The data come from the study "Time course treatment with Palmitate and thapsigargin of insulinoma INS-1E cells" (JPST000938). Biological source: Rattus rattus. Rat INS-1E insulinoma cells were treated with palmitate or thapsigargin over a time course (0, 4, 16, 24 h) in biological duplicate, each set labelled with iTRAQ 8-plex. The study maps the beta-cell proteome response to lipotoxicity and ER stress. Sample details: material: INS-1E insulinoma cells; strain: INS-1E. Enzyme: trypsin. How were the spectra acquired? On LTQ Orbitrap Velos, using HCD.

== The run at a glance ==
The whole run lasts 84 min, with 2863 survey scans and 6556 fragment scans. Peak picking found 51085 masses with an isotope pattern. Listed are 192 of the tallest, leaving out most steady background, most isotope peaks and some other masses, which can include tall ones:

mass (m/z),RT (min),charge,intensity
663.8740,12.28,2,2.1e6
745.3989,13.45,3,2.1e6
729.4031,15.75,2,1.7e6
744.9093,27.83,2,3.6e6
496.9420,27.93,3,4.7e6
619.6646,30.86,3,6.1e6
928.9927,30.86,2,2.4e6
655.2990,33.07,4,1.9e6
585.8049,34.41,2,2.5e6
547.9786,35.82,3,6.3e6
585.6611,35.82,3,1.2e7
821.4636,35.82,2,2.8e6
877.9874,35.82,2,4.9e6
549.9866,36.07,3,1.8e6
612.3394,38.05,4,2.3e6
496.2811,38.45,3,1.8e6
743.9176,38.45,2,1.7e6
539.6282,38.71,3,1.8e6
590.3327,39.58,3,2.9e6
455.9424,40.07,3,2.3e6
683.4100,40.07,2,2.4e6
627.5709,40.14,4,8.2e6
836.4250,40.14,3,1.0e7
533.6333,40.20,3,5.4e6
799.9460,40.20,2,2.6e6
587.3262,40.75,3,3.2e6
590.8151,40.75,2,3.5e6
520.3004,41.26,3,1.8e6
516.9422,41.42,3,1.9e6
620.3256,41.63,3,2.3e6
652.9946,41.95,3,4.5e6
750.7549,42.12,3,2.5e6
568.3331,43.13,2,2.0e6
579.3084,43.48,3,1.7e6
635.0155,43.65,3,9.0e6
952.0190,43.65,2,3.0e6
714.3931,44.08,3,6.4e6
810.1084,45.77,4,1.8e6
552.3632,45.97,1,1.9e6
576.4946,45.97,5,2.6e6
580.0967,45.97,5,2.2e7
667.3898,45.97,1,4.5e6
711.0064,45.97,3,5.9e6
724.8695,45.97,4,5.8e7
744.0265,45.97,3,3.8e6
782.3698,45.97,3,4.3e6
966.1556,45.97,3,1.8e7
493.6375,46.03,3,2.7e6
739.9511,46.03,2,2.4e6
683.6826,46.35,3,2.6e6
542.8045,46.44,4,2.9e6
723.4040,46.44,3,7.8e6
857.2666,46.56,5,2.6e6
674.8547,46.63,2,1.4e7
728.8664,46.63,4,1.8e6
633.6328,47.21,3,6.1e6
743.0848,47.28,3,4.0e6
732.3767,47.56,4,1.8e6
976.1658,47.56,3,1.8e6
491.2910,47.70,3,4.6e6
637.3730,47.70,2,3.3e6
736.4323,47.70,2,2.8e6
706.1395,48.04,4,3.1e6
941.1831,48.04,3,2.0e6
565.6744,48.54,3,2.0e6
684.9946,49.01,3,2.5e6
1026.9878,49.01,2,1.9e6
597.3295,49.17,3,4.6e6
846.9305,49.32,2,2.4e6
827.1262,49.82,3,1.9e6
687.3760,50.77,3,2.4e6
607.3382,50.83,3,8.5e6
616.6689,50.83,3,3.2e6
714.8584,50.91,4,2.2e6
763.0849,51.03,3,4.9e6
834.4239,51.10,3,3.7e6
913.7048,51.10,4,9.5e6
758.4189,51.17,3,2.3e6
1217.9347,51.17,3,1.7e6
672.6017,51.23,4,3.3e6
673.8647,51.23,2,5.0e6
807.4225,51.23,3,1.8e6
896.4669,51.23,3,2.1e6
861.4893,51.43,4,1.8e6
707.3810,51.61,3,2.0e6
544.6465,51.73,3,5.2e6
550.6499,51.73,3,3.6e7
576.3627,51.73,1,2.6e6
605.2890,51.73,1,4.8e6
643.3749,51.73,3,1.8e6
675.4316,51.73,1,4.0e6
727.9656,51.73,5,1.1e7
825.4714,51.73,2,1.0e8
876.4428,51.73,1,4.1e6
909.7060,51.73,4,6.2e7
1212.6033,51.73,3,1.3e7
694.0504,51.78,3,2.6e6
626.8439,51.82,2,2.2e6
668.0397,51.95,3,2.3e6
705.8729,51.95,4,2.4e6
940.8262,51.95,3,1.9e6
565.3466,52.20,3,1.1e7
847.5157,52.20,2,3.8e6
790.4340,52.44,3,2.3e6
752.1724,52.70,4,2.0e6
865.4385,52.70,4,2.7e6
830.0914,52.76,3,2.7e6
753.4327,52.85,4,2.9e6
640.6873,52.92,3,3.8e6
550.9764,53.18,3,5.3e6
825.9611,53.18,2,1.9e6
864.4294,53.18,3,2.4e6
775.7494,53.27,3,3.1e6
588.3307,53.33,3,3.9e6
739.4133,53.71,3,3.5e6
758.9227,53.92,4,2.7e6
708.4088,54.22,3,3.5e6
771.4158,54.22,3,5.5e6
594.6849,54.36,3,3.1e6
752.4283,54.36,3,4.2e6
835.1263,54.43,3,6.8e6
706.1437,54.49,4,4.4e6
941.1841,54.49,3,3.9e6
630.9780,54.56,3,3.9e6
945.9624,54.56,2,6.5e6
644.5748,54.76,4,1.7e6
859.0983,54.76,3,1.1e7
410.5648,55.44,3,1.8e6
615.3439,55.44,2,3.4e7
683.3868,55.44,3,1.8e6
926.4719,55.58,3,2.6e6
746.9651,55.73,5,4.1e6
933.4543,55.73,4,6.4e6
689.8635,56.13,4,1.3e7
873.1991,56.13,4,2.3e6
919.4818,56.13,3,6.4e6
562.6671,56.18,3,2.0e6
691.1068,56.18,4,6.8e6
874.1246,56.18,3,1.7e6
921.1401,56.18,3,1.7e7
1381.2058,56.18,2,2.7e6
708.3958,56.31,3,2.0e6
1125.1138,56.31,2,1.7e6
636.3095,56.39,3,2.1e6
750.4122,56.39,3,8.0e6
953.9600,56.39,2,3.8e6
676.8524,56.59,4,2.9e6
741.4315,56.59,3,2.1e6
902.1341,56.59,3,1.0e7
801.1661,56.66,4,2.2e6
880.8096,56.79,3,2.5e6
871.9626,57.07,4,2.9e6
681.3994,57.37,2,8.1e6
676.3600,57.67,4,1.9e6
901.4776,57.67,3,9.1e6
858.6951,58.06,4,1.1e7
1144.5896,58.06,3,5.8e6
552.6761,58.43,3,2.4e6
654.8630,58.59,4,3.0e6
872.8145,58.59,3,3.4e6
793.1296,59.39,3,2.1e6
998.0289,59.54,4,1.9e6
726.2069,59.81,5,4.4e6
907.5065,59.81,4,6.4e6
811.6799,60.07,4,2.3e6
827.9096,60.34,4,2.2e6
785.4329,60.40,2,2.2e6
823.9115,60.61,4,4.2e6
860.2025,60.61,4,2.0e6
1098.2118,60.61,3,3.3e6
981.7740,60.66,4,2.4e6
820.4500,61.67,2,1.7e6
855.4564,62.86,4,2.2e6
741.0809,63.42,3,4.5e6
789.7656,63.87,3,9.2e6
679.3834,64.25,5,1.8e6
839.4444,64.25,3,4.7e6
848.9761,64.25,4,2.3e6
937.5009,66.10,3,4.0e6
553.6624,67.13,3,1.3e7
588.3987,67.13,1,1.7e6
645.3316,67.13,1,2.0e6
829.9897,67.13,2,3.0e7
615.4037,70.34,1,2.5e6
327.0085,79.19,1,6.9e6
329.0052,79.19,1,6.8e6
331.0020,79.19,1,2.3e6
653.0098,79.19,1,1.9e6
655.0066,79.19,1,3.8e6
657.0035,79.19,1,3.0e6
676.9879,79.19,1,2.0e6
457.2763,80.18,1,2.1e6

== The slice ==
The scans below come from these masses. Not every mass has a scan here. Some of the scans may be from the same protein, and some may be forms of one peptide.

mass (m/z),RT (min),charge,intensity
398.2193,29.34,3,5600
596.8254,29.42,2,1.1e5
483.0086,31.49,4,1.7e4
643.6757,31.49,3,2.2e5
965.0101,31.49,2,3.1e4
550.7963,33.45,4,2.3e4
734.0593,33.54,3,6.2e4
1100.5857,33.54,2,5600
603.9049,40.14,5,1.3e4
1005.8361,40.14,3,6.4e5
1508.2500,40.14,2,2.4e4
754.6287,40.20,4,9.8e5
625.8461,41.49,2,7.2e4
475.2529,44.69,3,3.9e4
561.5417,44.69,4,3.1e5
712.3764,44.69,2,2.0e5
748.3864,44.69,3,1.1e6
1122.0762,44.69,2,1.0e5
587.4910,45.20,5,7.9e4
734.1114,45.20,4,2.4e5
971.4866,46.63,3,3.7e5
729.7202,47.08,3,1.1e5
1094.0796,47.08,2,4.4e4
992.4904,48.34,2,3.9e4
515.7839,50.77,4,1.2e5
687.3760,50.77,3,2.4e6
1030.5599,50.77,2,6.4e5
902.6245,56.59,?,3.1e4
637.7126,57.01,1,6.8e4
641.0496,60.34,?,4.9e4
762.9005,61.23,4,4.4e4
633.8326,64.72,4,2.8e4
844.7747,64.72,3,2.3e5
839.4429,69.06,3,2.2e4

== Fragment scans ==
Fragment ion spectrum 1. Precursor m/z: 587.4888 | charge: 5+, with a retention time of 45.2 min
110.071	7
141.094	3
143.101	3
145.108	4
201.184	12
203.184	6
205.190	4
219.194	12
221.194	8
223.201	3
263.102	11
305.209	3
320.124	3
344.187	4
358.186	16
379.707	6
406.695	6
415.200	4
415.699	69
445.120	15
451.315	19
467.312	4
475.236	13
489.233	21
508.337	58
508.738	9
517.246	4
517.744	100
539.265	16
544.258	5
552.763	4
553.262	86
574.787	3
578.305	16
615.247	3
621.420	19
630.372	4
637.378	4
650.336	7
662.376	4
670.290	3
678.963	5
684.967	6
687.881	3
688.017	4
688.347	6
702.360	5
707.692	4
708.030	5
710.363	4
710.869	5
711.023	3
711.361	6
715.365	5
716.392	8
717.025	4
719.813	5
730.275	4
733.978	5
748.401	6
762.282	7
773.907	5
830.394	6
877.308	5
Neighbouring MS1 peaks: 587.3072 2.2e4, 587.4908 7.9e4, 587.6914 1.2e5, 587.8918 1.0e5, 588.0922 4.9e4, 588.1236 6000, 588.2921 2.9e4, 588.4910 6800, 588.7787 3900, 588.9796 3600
Annotation:
y1 +K[iTRAQ8plex]: 451.315
y2 +G: 508.337
y3 +L: 621.420
b3 +[iTRAQ8plex]-SGE: 578.305
b4 +H: 715.365
b4(2+): 358.186
b5 +D: 830.394
b5(2+): 415.699
b6(2+) +F: 489.233
b7(2+) +G: 517.744
b8(2+) +A: 553.262
b17(3+): 684.967
b18(3+) +M[Oxidation]: 733.978
b5-H2O(2+): 406.695
b7-H2O(2+): 508.738
b8-H2O(2+): 544.258
internal-DF: 263.102
internal-DFG: 320.124
Imm-H: 110.071
whole tag: 305.209
Possible peptides:
1. [iTRAQ8plex]-SGEHDFGAAFDGDGDRNM[Oxidation]ILGK[iTRAQ8plex] [0.99]

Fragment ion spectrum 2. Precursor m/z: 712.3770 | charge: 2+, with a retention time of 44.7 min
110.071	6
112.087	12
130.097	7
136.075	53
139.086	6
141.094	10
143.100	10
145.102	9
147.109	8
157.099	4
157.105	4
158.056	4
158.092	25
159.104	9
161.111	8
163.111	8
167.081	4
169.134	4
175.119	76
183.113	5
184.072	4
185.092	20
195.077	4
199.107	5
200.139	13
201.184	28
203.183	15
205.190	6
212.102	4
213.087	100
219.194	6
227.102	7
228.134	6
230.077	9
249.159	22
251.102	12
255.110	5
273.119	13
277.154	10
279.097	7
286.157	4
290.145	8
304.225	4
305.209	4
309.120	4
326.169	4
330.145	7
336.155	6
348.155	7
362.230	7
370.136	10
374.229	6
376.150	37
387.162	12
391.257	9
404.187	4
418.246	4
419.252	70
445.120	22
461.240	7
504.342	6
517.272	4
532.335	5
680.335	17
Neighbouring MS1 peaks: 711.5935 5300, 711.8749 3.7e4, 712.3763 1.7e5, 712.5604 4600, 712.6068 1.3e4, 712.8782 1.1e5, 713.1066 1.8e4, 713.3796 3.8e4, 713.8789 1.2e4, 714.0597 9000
Annotation:
y1 +R: 175.119
y2 +D: 290.145
y3 +N: 404.187
y4 +L: 517.272
y5 +Y: 680.335
b1 +[iTRAQ8plex]-N: 419.252
b2 +I: 532.335
y1-H2O: 157.105
y1-NH3: 158.092
y2-NH3: 273.119
y3-NH3: 387.162
a1: 391.257
a2: 504.342
internal-IPD: 326.169
internal-PDY: 376.150
Imm-R-NH3: 112.087
Imm-Y: 136.075
whole tag: 305.209
Possible peptides:
1. [iTRAQ8plex]-NIPDYLNDR [0.99]

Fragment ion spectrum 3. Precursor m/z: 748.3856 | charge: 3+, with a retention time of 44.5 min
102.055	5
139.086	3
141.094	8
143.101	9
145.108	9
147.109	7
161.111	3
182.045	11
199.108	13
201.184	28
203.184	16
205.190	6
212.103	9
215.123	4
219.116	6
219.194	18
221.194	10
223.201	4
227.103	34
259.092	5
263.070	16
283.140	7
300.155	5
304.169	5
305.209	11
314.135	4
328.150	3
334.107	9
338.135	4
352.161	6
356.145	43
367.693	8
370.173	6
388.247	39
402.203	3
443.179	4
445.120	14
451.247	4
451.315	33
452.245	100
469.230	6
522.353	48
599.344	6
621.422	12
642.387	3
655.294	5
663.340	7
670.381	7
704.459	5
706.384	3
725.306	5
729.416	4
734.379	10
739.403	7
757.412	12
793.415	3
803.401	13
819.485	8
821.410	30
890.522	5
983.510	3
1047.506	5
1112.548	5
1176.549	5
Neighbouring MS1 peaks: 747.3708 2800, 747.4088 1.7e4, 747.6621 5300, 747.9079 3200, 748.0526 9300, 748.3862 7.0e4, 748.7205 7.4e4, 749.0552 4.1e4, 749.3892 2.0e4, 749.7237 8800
Annotation:
y1 +K[iTRAQ8plex]: 451.315
y2 +A: 522.353
y3 +V: 621.422
b1 +[iTRAQ8plex]-M[Oxidation]: 452.245
b3 +PN: 663.340
b4 +A: 734.379
b5 +S: 821.410
b7 +PE: 1047.506
b8 +E: 1176.549
y4-CH4SO: 704.459
y5-CH4SO: 819.485
y6-CH4SO: 890.522
b3-CH4SO: 599.344
b4-CH4SO: 670.381
b5-CH4SO: 757.412
b5-H2O: 803.401
b7-CH4SO: 983.510
b8-CH4SO: 1112.548
a4: 706.384
a5: 793.415
internal-PNA: 283.140
internal-LAD: 300.155
internal-SPE: 314.135
internal-ADM[Oxidation]: 334.107
internal-PEE-H2O: 338.135
internal-PEE: 356.145
internal-PNAS: 370.173
internal-SPEE: 443.179
internal-PEEL: 469.230
internal-PEELAD: 655.294
Imm-E: 102.055
whole tag: 305.209
Possible peptides:
1. [iTRAQ8plex]-M[Oxidation]PNASPEELADM[Oxidation]VAK[iTRAQ8plex] [0.99]

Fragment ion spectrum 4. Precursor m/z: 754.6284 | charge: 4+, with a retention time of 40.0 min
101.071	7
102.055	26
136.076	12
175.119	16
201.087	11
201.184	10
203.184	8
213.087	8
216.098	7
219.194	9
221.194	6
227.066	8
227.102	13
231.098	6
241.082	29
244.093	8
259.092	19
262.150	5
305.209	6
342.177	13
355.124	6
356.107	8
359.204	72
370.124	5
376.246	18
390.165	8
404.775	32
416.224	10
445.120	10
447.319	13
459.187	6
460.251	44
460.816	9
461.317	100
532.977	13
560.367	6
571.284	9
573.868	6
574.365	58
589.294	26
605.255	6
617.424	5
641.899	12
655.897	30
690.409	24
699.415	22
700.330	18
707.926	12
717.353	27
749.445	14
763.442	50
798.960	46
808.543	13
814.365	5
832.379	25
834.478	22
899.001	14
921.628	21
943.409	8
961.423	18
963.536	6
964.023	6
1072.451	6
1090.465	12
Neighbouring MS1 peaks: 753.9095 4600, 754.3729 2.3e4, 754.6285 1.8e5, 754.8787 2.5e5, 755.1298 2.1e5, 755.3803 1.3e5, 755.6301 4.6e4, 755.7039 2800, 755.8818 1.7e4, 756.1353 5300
Annotation:
y1 +R: 175.119
y2 +S: 262.150
y3 +P: 359.204
y4 +T: 460.251
y5 +E: 589.294
y6 +Q: 717.353
y7 +D: 832.379
y8 +E: 961.423
y9 +E: 1090.465
b1 +[iTRAQ8plex]-A: 376.246
b2 +K[iTRAQ8plex]: 808.543
b2(2+): 404.775
b3 +L: 921.628
b3(2+): 461.317
b5(2+) +PE: 574.365
b6(2+) +Y: 655.897
b7(2+) +S: 699.415
b8(2+) +Q: 763.442
b9(2+) +A: 798.960
b10(2+) +A: 834.478
b11(2+) +E: 899.001
b12(2+) +E: 963.536
y3-NH3: 342.177
y5-H2O: 571.284
y6-NH3: 700.330
y7-H2O: 814.365
y8-H2O: 943.409
y9-H2O: 1072.451
b7-H2O(2+): 690.409
internal-AE: 201.087
internal-ET-H2O: 213.087
internal-SQ: 216.098
internal-PE: 227.102
internal-ET: 231.098
internal-EE-H2O: 241.082
internal-DQ: 244.093
internal-EE: 259.092
internal-PEY: 390.165
internal-PEYSQ: 605.255
Imm-Q: 101.071
Imm-E: 102.055
Imm-Y: 136.076
whole tag: 305.209
b12(2+) M+1: 964.023
Possible peptides:
1. [iTRAQ8plex]-AK[iTRAQ8plex]LPEYSQAAEEEEDQETPSR [0.99]

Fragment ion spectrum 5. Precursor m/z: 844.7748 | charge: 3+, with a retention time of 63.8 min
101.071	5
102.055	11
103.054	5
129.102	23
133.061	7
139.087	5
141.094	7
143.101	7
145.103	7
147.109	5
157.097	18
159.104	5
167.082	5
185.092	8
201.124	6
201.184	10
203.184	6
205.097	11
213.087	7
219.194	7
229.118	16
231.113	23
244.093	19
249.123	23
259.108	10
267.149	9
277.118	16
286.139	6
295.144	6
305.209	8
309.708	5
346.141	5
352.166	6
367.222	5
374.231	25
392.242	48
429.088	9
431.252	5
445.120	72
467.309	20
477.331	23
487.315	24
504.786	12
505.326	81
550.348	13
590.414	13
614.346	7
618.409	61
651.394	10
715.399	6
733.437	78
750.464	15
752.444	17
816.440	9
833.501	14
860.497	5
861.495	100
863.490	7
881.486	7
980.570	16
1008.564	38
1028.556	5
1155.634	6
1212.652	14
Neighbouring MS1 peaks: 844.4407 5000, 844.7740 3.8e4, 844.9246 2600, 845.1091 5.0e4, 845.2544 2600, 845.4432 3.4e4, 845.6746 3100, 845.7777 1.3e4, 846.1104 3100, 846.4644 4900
Annotation:
y2 +M[Dioxidation]K[iTRAQ8plex]: 614.346
y3 +T: 715.399
y4 +T: 816.440
b1 +[iTRAQ8plex]-S: 392.242
b2 +L: 505.326
b3 +I: 618.409
b4 +D: 733.437
b5 +Q: 861.495
b6 +F: 1008.564
b7 +F: 1155.634
b8 +G: 1212.652
b2-H2O: 487.315
a2: 477.331
a3: 590.414
a5: 833.501
a6: 980.570
internal-GV-CO: 129.102
internal-GV: 157.097
internal-ID-CO: 201.124
internal-FG: 205.097
internal-ID: 229.118
internal-DQ: 244.093
internal-EF-CO: 249.123
internal-EF-H2O: 259.108
internal-FF-CO: 267.149
internal-EF: 277.118
internal-GVE: 286.139
internal-FF: 295.144
internal-FFG: 352.166
Imm-Q: 101.071
Imm-E: 102.055
whole tag: 305.209
Possible peptides:
1. [iTRAQ8plex]-SLIDQFFGVEFETTM[Dioxidation]K[iTRAQ8plex] [0.90]

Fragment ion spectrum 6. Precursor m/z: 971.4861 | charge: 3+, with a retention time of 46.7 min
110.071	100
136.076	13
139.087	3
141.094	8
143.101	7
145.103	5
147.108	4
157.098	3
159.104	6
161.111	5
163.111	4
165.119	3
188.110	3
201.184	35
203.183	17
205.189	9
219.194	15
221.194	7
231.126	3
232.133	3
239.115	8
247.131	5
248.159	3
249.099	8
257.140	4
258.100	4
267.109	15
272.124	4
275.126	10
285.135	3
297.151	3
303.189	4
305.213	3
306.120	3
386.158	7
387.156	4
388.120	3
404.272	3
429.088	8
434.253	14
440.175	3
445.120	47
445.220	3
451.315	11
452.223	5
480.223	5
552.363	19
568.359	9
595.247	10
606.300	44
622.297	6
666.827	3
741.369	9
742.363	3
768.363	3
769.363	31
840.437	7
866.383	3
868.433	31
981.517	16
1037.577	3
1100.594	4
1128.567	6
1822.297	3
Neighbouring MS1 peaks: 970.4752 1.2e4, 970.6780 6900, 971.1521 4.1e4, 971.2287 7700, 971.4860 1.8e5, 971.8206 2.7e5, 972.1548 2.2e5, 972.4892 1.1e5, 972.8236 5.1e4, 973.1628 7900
Annotation: no ion series assigned
Possible peptides: unidentified

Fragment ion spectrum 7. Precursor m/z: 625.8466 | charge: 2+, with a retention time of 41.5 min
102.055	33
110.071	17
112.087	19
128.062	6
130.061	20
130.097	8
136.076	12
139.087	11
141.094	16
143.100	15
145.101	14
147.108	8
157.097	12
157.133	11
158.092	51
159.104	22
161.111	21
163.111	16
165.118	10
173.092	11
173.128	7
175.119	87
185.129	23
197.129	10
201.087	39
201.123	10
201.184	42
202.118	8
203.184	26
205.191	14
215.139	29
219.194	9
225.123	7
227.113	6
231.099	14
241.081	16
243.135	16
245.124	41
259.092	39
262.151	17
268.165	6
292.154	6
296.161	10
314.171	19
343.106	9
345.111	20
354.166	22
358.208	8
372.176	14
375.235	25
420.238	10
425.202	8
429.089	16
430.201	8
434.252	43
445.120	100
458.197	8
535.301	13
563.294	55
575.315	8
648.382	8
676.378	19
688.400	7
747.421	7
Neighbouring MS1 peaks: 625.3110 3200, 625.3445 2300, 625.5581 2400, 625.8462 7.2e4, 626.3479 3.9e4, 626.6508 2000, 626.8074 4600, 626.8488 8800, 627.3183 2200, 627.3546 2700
Annotation:
y1 +R: 175.119
y2 +S: 262.151
y3 +L: 375.235
y5 +AE: 575.315
y6 +L: 688.400
b1 +[iTRAQ8plex]-E: 434.252
b2 +E: 563.294
b3 +L: 676.378
b4 +A: 747.421
y1-NH3: 158.092
y2-NH3: 245.124
y3-NH3: 358.208
a2: 535.301
a3: 648.382
internal-ELA-H2O: 296.161
internal-ELA: 314.171
Imm-E: 102.055
Imm-R-NH3: 112.087
Possible peptides:
1. [iTRAQ8plex]-EELAELSR [0.99]

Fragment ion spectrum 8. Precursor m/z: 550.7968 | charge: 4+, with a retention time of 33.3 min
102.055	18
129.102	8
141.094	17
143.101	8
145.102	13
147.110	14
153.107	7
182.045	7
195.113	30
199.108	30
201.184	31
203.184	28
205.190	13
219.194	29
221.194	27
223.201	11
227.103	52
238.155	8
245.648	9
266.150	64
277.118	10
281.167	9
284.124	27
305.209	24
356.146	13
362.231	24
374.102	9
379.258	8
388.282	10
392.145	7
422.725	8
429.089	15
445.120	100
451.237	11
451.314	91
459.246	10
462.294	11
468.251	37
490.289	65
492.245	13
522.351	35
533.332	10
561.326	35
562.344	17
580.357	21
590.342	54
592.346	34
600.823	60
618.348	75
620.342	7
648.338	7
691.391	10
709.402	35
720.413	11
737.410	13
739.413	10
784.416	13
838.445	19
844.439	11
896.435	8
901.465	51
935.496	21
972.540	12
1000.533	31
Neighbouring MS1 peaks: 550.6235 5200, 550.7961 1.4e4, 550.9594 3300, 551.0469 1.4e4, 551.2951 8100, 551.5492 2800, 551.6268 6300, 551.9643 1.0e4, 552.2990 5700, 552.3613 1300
Annotation:
y1 +K[iTRAQ8plex]: 451.314
y2 +E: 580.357
y3 +E: 709.402
y4 +E: 838.445
y5 +P: 935.496
y5(2+): 468.251
y8(2+) +PPA: 600.823
b1 +[iTRAQ8plex]-G: 362.231
b2 +Q: 490.289
b3 +A: 561.326
b4 +G: 618.348
b6 +PE: 844.439
b7 +G: 901.465
b8 +V: 1000.533
y2-H2O: 562.344
y3-H2O: 691.391
y5-H2O(2+): 459.246
a2: 462.294
a3: 533.332
a8: 972.540
internal-PP: 195.113
internal-PE-CO: 199.108
internal-PE: 227.103
internal-PPA: 266.150
internal-GPE: 284.124
internal-PEE: 356.146
internal-PPAPE: 492.245
Imm-E: 102.055
whole tag: 305.209
Possible peptides:
1. [iTRAQ8plex]-GQAGPEGVPPAPEEEK[iTRAQ8plex] [0.99]

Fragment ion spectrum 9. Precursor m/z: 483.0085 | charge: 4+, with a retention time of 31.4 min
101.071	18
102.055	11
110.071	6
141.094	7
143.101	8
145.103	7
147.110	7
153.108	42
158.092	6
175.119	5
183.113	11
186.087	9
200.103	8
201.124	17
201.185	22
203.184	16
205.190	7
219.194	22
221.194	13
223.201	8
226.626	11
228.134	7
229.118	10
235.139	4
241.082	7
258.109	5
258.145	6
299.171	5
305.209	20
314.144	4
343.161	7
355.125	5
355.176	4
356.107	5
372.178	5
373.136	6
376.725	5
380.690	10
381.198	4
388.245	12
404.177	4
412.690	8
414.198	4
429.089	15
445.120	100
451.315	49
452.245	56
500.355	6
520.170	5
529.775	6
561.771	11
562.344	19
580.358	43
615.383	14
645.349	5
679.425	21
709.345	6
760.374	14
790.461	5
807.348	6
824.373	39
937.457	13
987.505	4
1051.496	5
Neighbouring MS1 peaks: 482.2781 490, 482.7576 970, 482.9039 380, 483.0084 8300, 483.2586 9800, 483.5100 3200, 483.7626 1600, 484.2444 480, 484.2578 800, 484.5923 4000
Annotation:
y1 +K[iTRAQ8plex]: 451.315
y2 +E: 580.358
y3 +V: 679.425
b1 +[iTRAQ8plex]-M[Oxidation]: 452.245
b3 +QE: 709.345
b4 +D: 824.373
b5 +L: 937.457
b6 +N: 1051.496
y2-H2O: 562.344
y4-NH3: 790.461
b3-CH4SO: 645.349
b4-CH4SO: 760.374
b4-NH3: 807.348
b6-CH4SO: 987.505
internal-LNA: 299.171
internal-NAQ: 314.144
internal-DLN: 343.161
internal-QED-H2O: 355.125
internal-QED: 373.136
internal-DLNA: 414.198
Imm-Q: 101.071
Imm-E: 102.055
whole tag: 305.209
Possible peptides:
1. [iTRAQ8plex]-M[Oxidation]QEDLNAQVEK[iTRAQ8plex] [0.99]

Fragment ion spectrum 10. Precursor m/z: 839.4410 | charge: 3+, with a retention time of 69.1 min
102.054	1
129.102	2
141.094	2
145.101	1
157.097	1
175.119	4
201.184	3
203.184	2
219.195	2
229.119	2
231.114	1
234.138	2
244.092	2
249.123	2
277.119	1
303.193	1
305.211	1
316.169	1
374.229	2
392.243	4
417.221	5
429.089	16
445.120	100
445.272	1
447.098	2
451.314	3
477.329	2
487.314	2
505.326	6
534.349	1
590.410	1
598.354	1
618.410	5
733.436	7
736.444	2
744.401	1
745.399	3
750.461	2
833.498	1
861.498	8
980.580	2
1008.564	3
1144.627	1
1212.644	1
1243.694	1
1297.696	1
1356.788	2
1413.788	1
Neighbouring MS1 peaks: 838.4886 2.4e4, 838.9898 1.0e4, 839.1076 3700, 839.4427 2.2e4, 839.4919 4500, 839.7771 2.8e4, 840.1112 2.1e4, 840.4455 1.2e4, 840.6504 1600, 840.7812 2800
Relative to scan 5, the neutral mass is about 16.00 Da lighter. Recurring here: that scan's b1, b2, b3, b4, b5, b6 and b8. Moved by the same mass: scan 5's y2 to 598.354.
Annotation:
y1 +K[iTRAQ8plex]: 451.314
y2 +M[Oxidation]: 598.354
b1 +[iTRAQ8plex]-S: 392.243
b2 +L: 505.326
b3 +I: 618.410
b4 +D: 733.436
b5 +Q: 861.498
b6 +F: 1008.564
b8 +FG: 1212.644
y2-CH4SO: 534.349
y4-CH4SO: 736.444
y9-CH4SO: 1297.696
b2-H2O: 487.314
a2: 477.329
a3: 590.410
a5: 833.498
a6: 980.580
Imm-E: 102.054
whole tag: 305.211
Possible peptides:
1. [iTRAQ8plex]-SLIDQFFGVEFETTM[Oxidation]K[iTRAQ8plex] [0.99]

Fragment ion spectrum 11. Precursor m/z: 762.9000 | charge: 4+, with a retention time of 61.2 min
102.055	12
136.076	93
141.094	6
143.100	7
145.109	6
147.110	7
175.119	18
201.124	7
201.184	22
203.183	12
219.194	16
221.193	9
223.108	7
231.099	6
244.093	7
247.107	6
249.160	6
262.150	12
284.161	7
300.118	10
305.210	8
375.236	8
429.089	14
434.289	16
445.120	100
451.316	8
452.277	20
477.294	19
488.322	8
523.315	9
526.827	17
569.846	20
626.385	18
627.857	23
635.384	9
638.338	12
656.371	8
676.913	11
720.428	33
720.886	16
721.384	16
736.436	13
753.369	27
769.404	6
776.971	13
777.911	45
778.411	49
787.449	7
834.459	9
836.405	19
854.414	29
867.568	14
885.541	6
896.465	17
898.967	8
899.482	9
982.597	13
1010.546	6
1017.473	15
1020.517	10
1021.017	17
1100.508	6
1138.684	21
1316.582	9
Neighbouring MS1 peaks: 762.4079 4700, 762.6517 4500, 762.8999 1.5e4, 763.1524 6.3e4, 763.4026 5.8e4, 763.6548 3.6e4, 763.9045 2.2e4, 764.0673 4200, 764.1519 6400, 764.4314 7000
Annotation:
y1 +R: 175.119
y2 +S: 262.150
y3 +I: 375.236
y4 +L: 488.322
y5 +F: 635.384
y6 +T: 736.436
y7 +C[Carbamidomethyl]: 896.465
b3(2+) +[iTRAQ8plex]-SK[iTRAQ8plex]E: 477.294
b4(2+) +V: 526.827
b6(2+) +SD: 627.857
b7(2+) +G: 656.371
b8(2+) +E: 720.886
b9(2+) +N: 777.911
b10(2+) +L: 834.459
b11(2+) +E: 898.967
b13(2+) +QD: 1020.517
b9-NH3(2+): 769.404
Imm-E: 102.055
whole tag: 305.210
b8(2+) M+1: 721.384
b9(2+) M+1: 778.411
b11(2+) M+1: 899.482
b13(2+) M+1: 1021.017
Possible peptides:
1. [iTRAQ8plex]-SK[iTRAQ8plex]EVSDGENLEQDLC[Carbamidomethyl]TFLISR [0.99]
Looks chimeric with: [iTRAQ8plex]-FADDTYTESYISTIGVDFK[iTRAQ8plex]IR (4+), giving b2 523.315, b3 638.338, b4 753.369, b5 854.414, y4 867.568, y5 982.597, b6 1017.473, y7 1138.684

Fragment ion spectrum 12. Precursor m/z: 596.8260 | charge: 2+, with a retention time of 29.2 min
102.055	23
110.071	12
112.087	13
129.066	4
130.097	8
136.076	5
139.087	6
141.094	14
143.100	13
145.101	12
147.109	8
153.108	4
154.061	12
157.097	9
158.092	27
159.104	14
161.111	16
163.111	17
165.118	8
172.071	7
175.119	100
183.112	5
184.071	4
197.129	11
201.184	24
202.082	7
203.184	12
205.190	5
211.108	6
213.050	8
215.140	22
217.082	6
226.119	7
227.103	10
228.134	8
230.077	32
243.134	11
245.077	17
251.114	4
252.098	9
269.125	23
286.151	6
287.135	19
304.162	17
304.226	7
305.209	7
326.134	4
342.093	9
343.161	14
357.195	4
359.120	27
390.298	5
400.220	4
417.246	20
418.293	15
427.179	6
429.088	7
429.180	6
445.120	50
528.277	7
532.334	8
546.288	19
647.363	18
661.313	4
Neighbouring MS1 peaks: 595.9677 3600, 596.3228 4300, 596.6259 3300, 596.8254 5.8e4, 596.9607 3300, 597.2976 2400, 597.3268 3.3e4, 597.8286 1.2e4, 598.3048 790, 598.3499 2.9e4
Annotation:
y1 +R: 175.119
y2 +E: 304.162
y3 +I: 417.246
y4 +E: 546.288
y5 +D: 661.313
b1 +[iTRAQ8plex]-I: 418.293
b2 +N: 532.334
b3 +D: 647.363
y1-NH3: 158.092
y2-H2O: 286.151
y2-NH3: 287.135
y3-NH3: 400.220
y4-H2O: 528.277
a1: 390.298
internal-NDE: 359.120
Imm-E: 102.055
Imm-R-NH3: 112.087
whole tag: 305.209
Possible peptides:
1. [iTRAQ8plex]-INDEIER [0.99]

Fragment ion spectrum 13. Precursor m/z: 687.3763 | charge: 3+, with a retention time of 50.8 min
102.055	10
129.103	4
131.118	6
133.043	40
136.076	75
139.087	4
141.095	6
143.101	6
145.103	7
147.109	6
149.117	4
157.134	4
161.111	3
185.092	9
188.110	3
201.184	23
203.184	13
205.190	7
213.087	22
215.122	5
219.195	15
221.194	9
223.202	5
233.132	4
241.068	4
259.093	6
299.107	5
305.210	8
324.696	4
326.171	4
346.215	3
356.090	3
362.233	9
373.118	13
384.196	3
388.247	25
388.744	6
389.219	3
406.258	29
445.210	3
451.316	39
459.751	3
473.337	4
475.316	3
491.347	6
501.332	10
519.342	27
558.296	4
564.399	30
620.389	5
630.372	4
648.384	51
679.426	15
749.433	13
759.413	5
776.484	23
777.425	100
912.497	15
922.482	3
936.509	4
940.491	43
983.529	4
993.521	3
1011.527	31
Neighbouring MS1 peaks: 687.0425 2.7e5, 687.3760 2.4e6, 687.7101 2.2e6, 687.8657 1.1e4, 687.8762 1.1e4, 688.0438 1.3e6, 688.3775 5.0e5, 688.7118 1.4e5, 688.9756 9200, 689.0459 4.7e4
Annotation:
y1 +K[iTRAQ8plex]: 451.316
y2 +L: 564.399
y3 +D: 679.426
y4 +P: 776.484
y4(2+): 388.744
y5 +C[Carbamidomethyl]: 936.509
b1 +[iTRAQ8plex]-T: 406.258
b2 +I: 519.342
b3 +E: 648.384
b4 +E: 777.425
b5 +Y: 940.491
b6 +A: 1011.527
y5-H2O(2+): 459.751
b2-H2O: 501.332
b3-H2O: 630.372
b4-H2O: 759.413
b5-H2O: 922.482
b6-H2O: 993.521
a2: 491.347
a3: 620.389
a4: 749.433
a5: 912.497
a6: 983.529
internal-PD-CO: 185.092
internal-PD: 213.087
internal-EE: 259.093
internal-PDL: 326.171
internal-C[Carbamidomethyl]PD: 373.118
Imm-E: 102.055
Imm-C(cam): 133.043
Imm-Y: 136.076
whole tag: 305.210
Possible peptides:
1. [iTRAQ8plex]-TIEEYAIC[Carbamidomethyl]PDLK[iTRAQ8plex] [0.99]

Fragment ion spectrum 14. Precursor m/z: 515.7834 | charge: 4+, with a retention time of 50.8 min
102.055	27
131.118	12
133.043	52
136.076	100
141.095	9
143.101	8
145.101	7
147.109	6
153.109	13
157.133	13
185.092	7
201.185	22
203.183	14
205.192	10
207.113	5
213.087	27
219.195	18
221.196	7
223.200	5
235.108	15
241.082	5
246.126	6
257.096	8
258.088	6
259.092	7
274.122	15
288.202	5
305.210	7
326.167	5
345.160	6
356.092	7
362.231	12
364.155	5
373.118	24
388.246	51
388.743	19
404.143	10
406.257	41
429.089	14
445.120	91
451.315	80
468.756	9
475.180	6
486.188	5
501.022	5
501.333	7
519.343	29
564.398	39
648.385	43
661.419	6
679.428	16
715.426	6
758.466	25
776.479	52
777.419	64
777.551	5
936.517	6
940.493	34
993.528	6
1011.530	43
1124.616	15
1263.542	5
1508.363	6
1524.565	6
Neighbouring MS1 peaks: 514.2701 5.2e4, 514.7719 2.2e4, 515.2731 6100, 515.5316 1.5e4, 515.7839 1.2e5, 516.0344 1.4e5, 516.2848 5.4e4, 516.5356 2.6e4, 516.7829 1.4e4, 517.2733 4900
Same neutral mass as scan 13, in a different charge state and at about the same time. Recurring here: that scan's b5, b6, y1, y2, y3, y4, y4(2+) and y5.
Annotation:
y1 +K[iTRAQ8plex]: 451.315
y2 +L: 564.398
y3 +D: 679.428
y4 +P: 776.479
y4(2+): 388.743
y5 +C[Carbamidomethyl]: 936.517
y5(2+): 468.756
b1 +[iTRAQ8plex]-T: 406.257
b2 +I: 519.343
b3 +E: 648.385
b4 +E: 777.419
b5 +Y: 940.493
b6 +A: 1011.530
b7 +I: 1124.616
y3-H2O: 661.419
y4-H2O: 758.466
b2-H2O: 501.333
b6-H2O: 993.528
internal-PD-CO: 185.092
internal-YA-CO: 207.113
internal-PD: 213.087
internal-YA: 235.108
internal-EE-H2O: 241.082
internal-IC[Carbamidomethyl]-CO: 246.126
internal-C[Carbamidomethyl]P: 258.088
internal-EE: 259.092
internal-IC[Carbamidomethyl]: 274.122
internal-PDL: 326.167
internal-AIC[Carbamidomethyl]: 345.160
internal-EYA: 364.155
internal-C[Carbamidomethyl]PD: 373.118
Imm-E: 102.055
Imm-C(cam): 133.043
Imm-Y: 136.076
whole tag: 305.210
Possible peptides:
1. [iTRAQ8plex]-TIEEYAIC[Carbamidomethyl]PDLK[iTRAQ8plex] [0.99]

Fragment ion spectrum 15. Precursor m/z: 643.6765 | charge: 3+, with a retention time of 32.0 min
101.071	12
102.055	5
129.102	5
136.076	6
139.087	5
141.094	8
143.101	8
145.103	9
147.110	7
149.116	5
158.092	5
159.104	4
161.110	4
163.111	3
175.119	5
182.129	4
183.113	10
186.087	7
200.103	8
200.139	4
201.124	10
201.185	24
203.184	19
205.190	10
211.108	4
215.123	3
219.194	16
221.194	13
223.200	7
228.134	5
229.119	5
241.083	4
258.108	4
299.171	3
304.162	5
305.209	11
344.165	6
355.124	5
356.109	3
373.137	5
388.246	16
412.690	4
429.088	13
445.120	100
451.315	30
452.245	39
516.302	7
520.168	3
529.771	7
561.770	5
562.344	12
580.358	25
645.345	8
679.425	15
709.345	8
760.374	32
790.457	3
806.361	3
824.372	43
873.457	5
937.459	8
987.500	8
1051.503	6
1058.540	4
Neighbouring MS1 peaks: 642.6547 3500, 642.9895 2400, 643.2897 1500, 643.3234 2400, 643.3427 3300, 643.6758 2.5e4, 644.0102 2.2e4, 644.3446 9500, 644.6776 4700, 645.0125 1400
The same neutral mass as scan 9, in a different charge state. Recurring here: that scan's b1, b3, b4, b5, b6, y1, y2 and y3.
Annotation:
y1 +K[iTRAQ8plex]: 451.315
y2 +E: 580.358
y3 +V: 679.425
b1 +[iTRAQ8plex]-M[Oxidation]: 452.245
b3 +QE: 709.345
b4 +D: 824.372
b5 +L: 937.459
b6 +N: 1051.503
y2-H2O: 562.344
y4-NH3: 790.457
b2-CH4SO: 516.302
b3-CH4SO: 645.345
b4-CH4SO: 760.374
b4-H2O: 806.361
b5-CH4SO: 873.457
b6-CH4SO: 987.500
b7-CH4SO: 1058.540
internal-LNA: 299.171
internal-QED-H2O: 355.124
internal-QED: 373.137
Imm-Q: 101.071
Imm-E: 102.055
whole tag: 305.209
Possible peptides:
1. [iTRAQ8plex]-M[Oxidation]QEDLNAQVEK[iTRAQ8plex] [0.99]

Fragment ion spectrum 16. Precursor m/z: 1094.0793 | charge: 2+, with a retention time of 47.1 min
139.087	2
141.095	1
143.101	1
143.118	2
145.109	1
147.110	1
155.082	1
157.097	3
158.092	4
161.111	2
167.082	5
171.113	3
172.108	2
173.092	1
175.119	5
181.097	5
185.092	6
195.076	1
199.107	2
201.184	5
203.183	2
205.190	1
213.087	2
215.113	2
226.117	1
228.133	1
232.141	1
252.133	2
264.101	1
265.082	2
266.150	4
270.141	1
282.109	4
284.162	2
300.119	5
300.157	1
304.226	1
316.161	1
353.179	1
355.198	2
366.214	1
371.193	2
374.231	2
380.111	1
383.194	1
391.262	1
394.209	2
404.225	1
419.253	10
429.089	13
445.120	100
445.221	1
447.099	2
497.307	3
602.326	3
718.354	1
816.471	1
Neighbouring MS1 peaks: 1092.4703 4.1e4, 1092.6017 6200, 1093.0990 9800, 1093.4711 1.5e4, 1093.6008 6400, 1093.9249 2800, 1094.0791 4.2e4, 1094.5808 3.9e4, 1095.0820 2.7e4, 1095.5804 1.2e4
Annotation:
y1 +R: 175.119
y2 +G: 232.141
y4 +AT: 404.225
y6 +PT: 602.326
b1 +[iTRAQ8plex]-N: 419.253
y1-NH3: 158.092
y2-NH3: 215.113
y3-NH3: 316.161
a1: 391.262
Possible peptides:
1. [iTRAQ8plex]-NPSDPSVAGLETIPTATGR [0.90]

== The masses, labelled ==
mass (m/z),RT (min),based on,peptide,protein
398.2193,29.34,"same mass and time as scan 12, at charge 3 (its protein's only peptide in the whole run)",[iTRAQ8plex]-INDEIER,Gnaq (rests on one peptide)
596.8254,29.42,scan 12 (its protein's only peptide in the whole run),[iTRAQ8plex]-INDEIER,Gnaq (rests on one peptide)
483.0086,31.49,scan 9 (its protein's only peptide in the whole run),[iTRAQ8plex]-M[Oxidation]QEDLNAQVEK[iTRAQ8plex],Selenos (rests on one peptide)
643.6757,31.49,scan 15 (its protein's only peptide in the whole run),[iTRAQ8plex]-M[Oxidation]QEDLNAQVEK[iTRAQ8plex],Selenos (rests on one peptide)
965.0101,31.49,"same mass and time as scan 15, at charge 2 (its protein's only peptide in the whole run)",[iTRAQ8plex]-M[Oxidation]QEDLNAQVEK[iTRAQ8plex],Selenos (rests on one peptide)
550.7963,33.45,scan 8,[iTRAQ8plex]-GQAGPEGVPPAPEEEK[iTRAQ8plex],Hyou1
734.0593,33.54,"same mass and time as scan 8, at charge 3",[iTRAQ8plex]-GQAGPEGVPPAPEEEK[iTRAQ8plex],Hyou1
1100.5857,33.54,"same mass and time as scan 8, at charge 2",[iTRAQ8plex]-GQAGPEGVPPAPEEEK[iTRAQ8plex],Hyou1
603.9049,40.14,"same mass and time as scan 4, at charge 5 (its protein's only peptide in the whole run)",[iTRAQ8plex]-AK[iTRAQ8plex]LPEYSQAAEEEEDQETPSR,Acin1 (rests on one peptide)
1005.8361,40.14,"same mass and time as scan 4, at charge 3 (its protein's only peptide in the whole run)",[iTRAQ8plex]-AK[iTRAQ8plex]LPEYSQAAEEEEDQETPSR,Acin1 (rests on one peptide)
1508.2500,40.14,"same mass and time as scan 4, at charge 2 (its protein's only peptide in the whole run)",[iTRAQ8plex]-AK[iTRAQ8plex]LPEYSQAAEEEEDQETPSR,Acin1 (rests on one peptide)
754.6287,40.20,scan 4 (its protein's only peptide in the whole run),[iTRAQ8plex]-AK[iTRAQ8plex]LPEYSQAAEEEEDQETPSR,Acin1 (rests on one peptide)
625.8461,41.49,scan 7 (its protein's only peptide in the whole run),[iTRAQ8plex]-EELAELSR,Ttc19 (rests on one peptide)
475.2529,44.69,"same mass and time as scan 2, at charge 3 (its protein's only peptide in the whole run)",[iTRAQ8plex]-NIPDYLNDR,Mcm3ap (rests on one peptide)
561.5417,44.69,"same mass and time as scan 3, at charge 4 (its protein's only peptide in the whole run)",[iTRAQ8plex]-M[Oxidation]PNASPEELADM[Oxidation]VAK[iTRAQ8plex],Gc (rests on one peptide)
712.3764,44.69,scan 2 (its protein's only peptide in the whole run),[iTRAQ8plex]-NIPDYLNDR,Mcm3ap (rests on one peptide)
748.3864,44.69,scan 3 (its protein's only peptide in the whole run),[iTRAQ8plex]-M[Oxidation]PNASPEELADM[Oxidation]VAK[iTRAQ8plex],Gc (rests on one peptide)
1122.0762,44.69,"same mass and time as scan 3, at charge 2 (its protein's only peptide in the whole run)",[iTRAQ8plex]-M[Oxidation]PNASPEELADM[Oxidation]VAK[iTRAQ8plex],Gc (rests on one peptide)
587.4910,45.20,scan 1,[iTRAQ8plex]-SGEHDFGAAFDGDGDRNM[Oxidation]ILGK[iTRAQ8plex],Pgm1
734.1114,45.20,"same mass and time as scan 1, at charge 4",[iTRAQ8plex]-SGEHDFGAAFDGDGDRNM[Oxidation]ILGK[iTRAQ8plex],Pgm1
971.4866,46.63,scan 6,unknown,-
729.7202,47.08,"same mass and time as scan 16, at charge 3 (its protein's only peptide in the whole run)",[iTRAQ8plex]-NPSDPSVAGLETIPTATGR,Tm7sf2 (rests on one peptide)
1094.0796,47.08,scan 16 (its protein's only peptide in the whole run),[iTRAQ8plex]-NPSDPSVAGLETIPTATGR,Tm7sf2 (rests on one peptide)
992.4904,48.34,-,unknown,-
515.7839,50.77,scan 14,[iTRAQ8plex]-TIEEYAIC[Carbamidomethyl]PDLK[iTRAQ8plex],Pgm1
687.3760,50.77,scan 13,[iTRAQ8plex]-TIEEYAIC[Carbamidomethyl]PDLK[iTRAQ8plex],Pgm1
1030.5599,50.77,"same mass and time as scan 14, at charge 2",[iTRAQ8plex]-TIEEYAIC[Carbamidomethyl]PDLK[iTRAQ8plex],Pgm1
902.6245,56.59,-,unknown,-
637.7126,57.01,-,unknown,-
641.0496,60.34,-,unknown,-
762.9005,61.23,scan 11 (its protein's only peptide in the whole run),[iTRAQ8plex]-SK[iTRAQ8plex]EVSDGENLEQDLC[Carbamidomethyl]TFLISR,Pik3c3 (rests on one peptide)
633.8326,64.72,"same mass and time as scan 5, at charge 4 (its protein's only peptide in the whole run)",[iTRAQ8plex]-SLIDQFFGVEFETTM[Dioxidation]K[iTRAQ8plex],Usp14 (rests on one peptide)
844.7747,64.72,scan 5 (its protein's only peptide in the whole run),[iTRAQ8plex]-SLIDQFFGVEFETTM[Dioxidation]K[iTRAQ8plex],Usp14 (rests on one peptide)
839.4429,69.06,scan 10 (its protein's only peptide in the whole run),[iTRAQ8plex]-SLIDQFFGVEFETTM[Oxidation]K[iTRAQ8plex],Usp14 (rests on one peptide)

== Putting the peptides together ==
- Scans 1, 13 and 14: 2 peptides of Phosphoglucomutase-1 (Pgm1, P38652, Rattus norvegicus). These scans cover residues 153-164 and 278-299 of its 562 residues.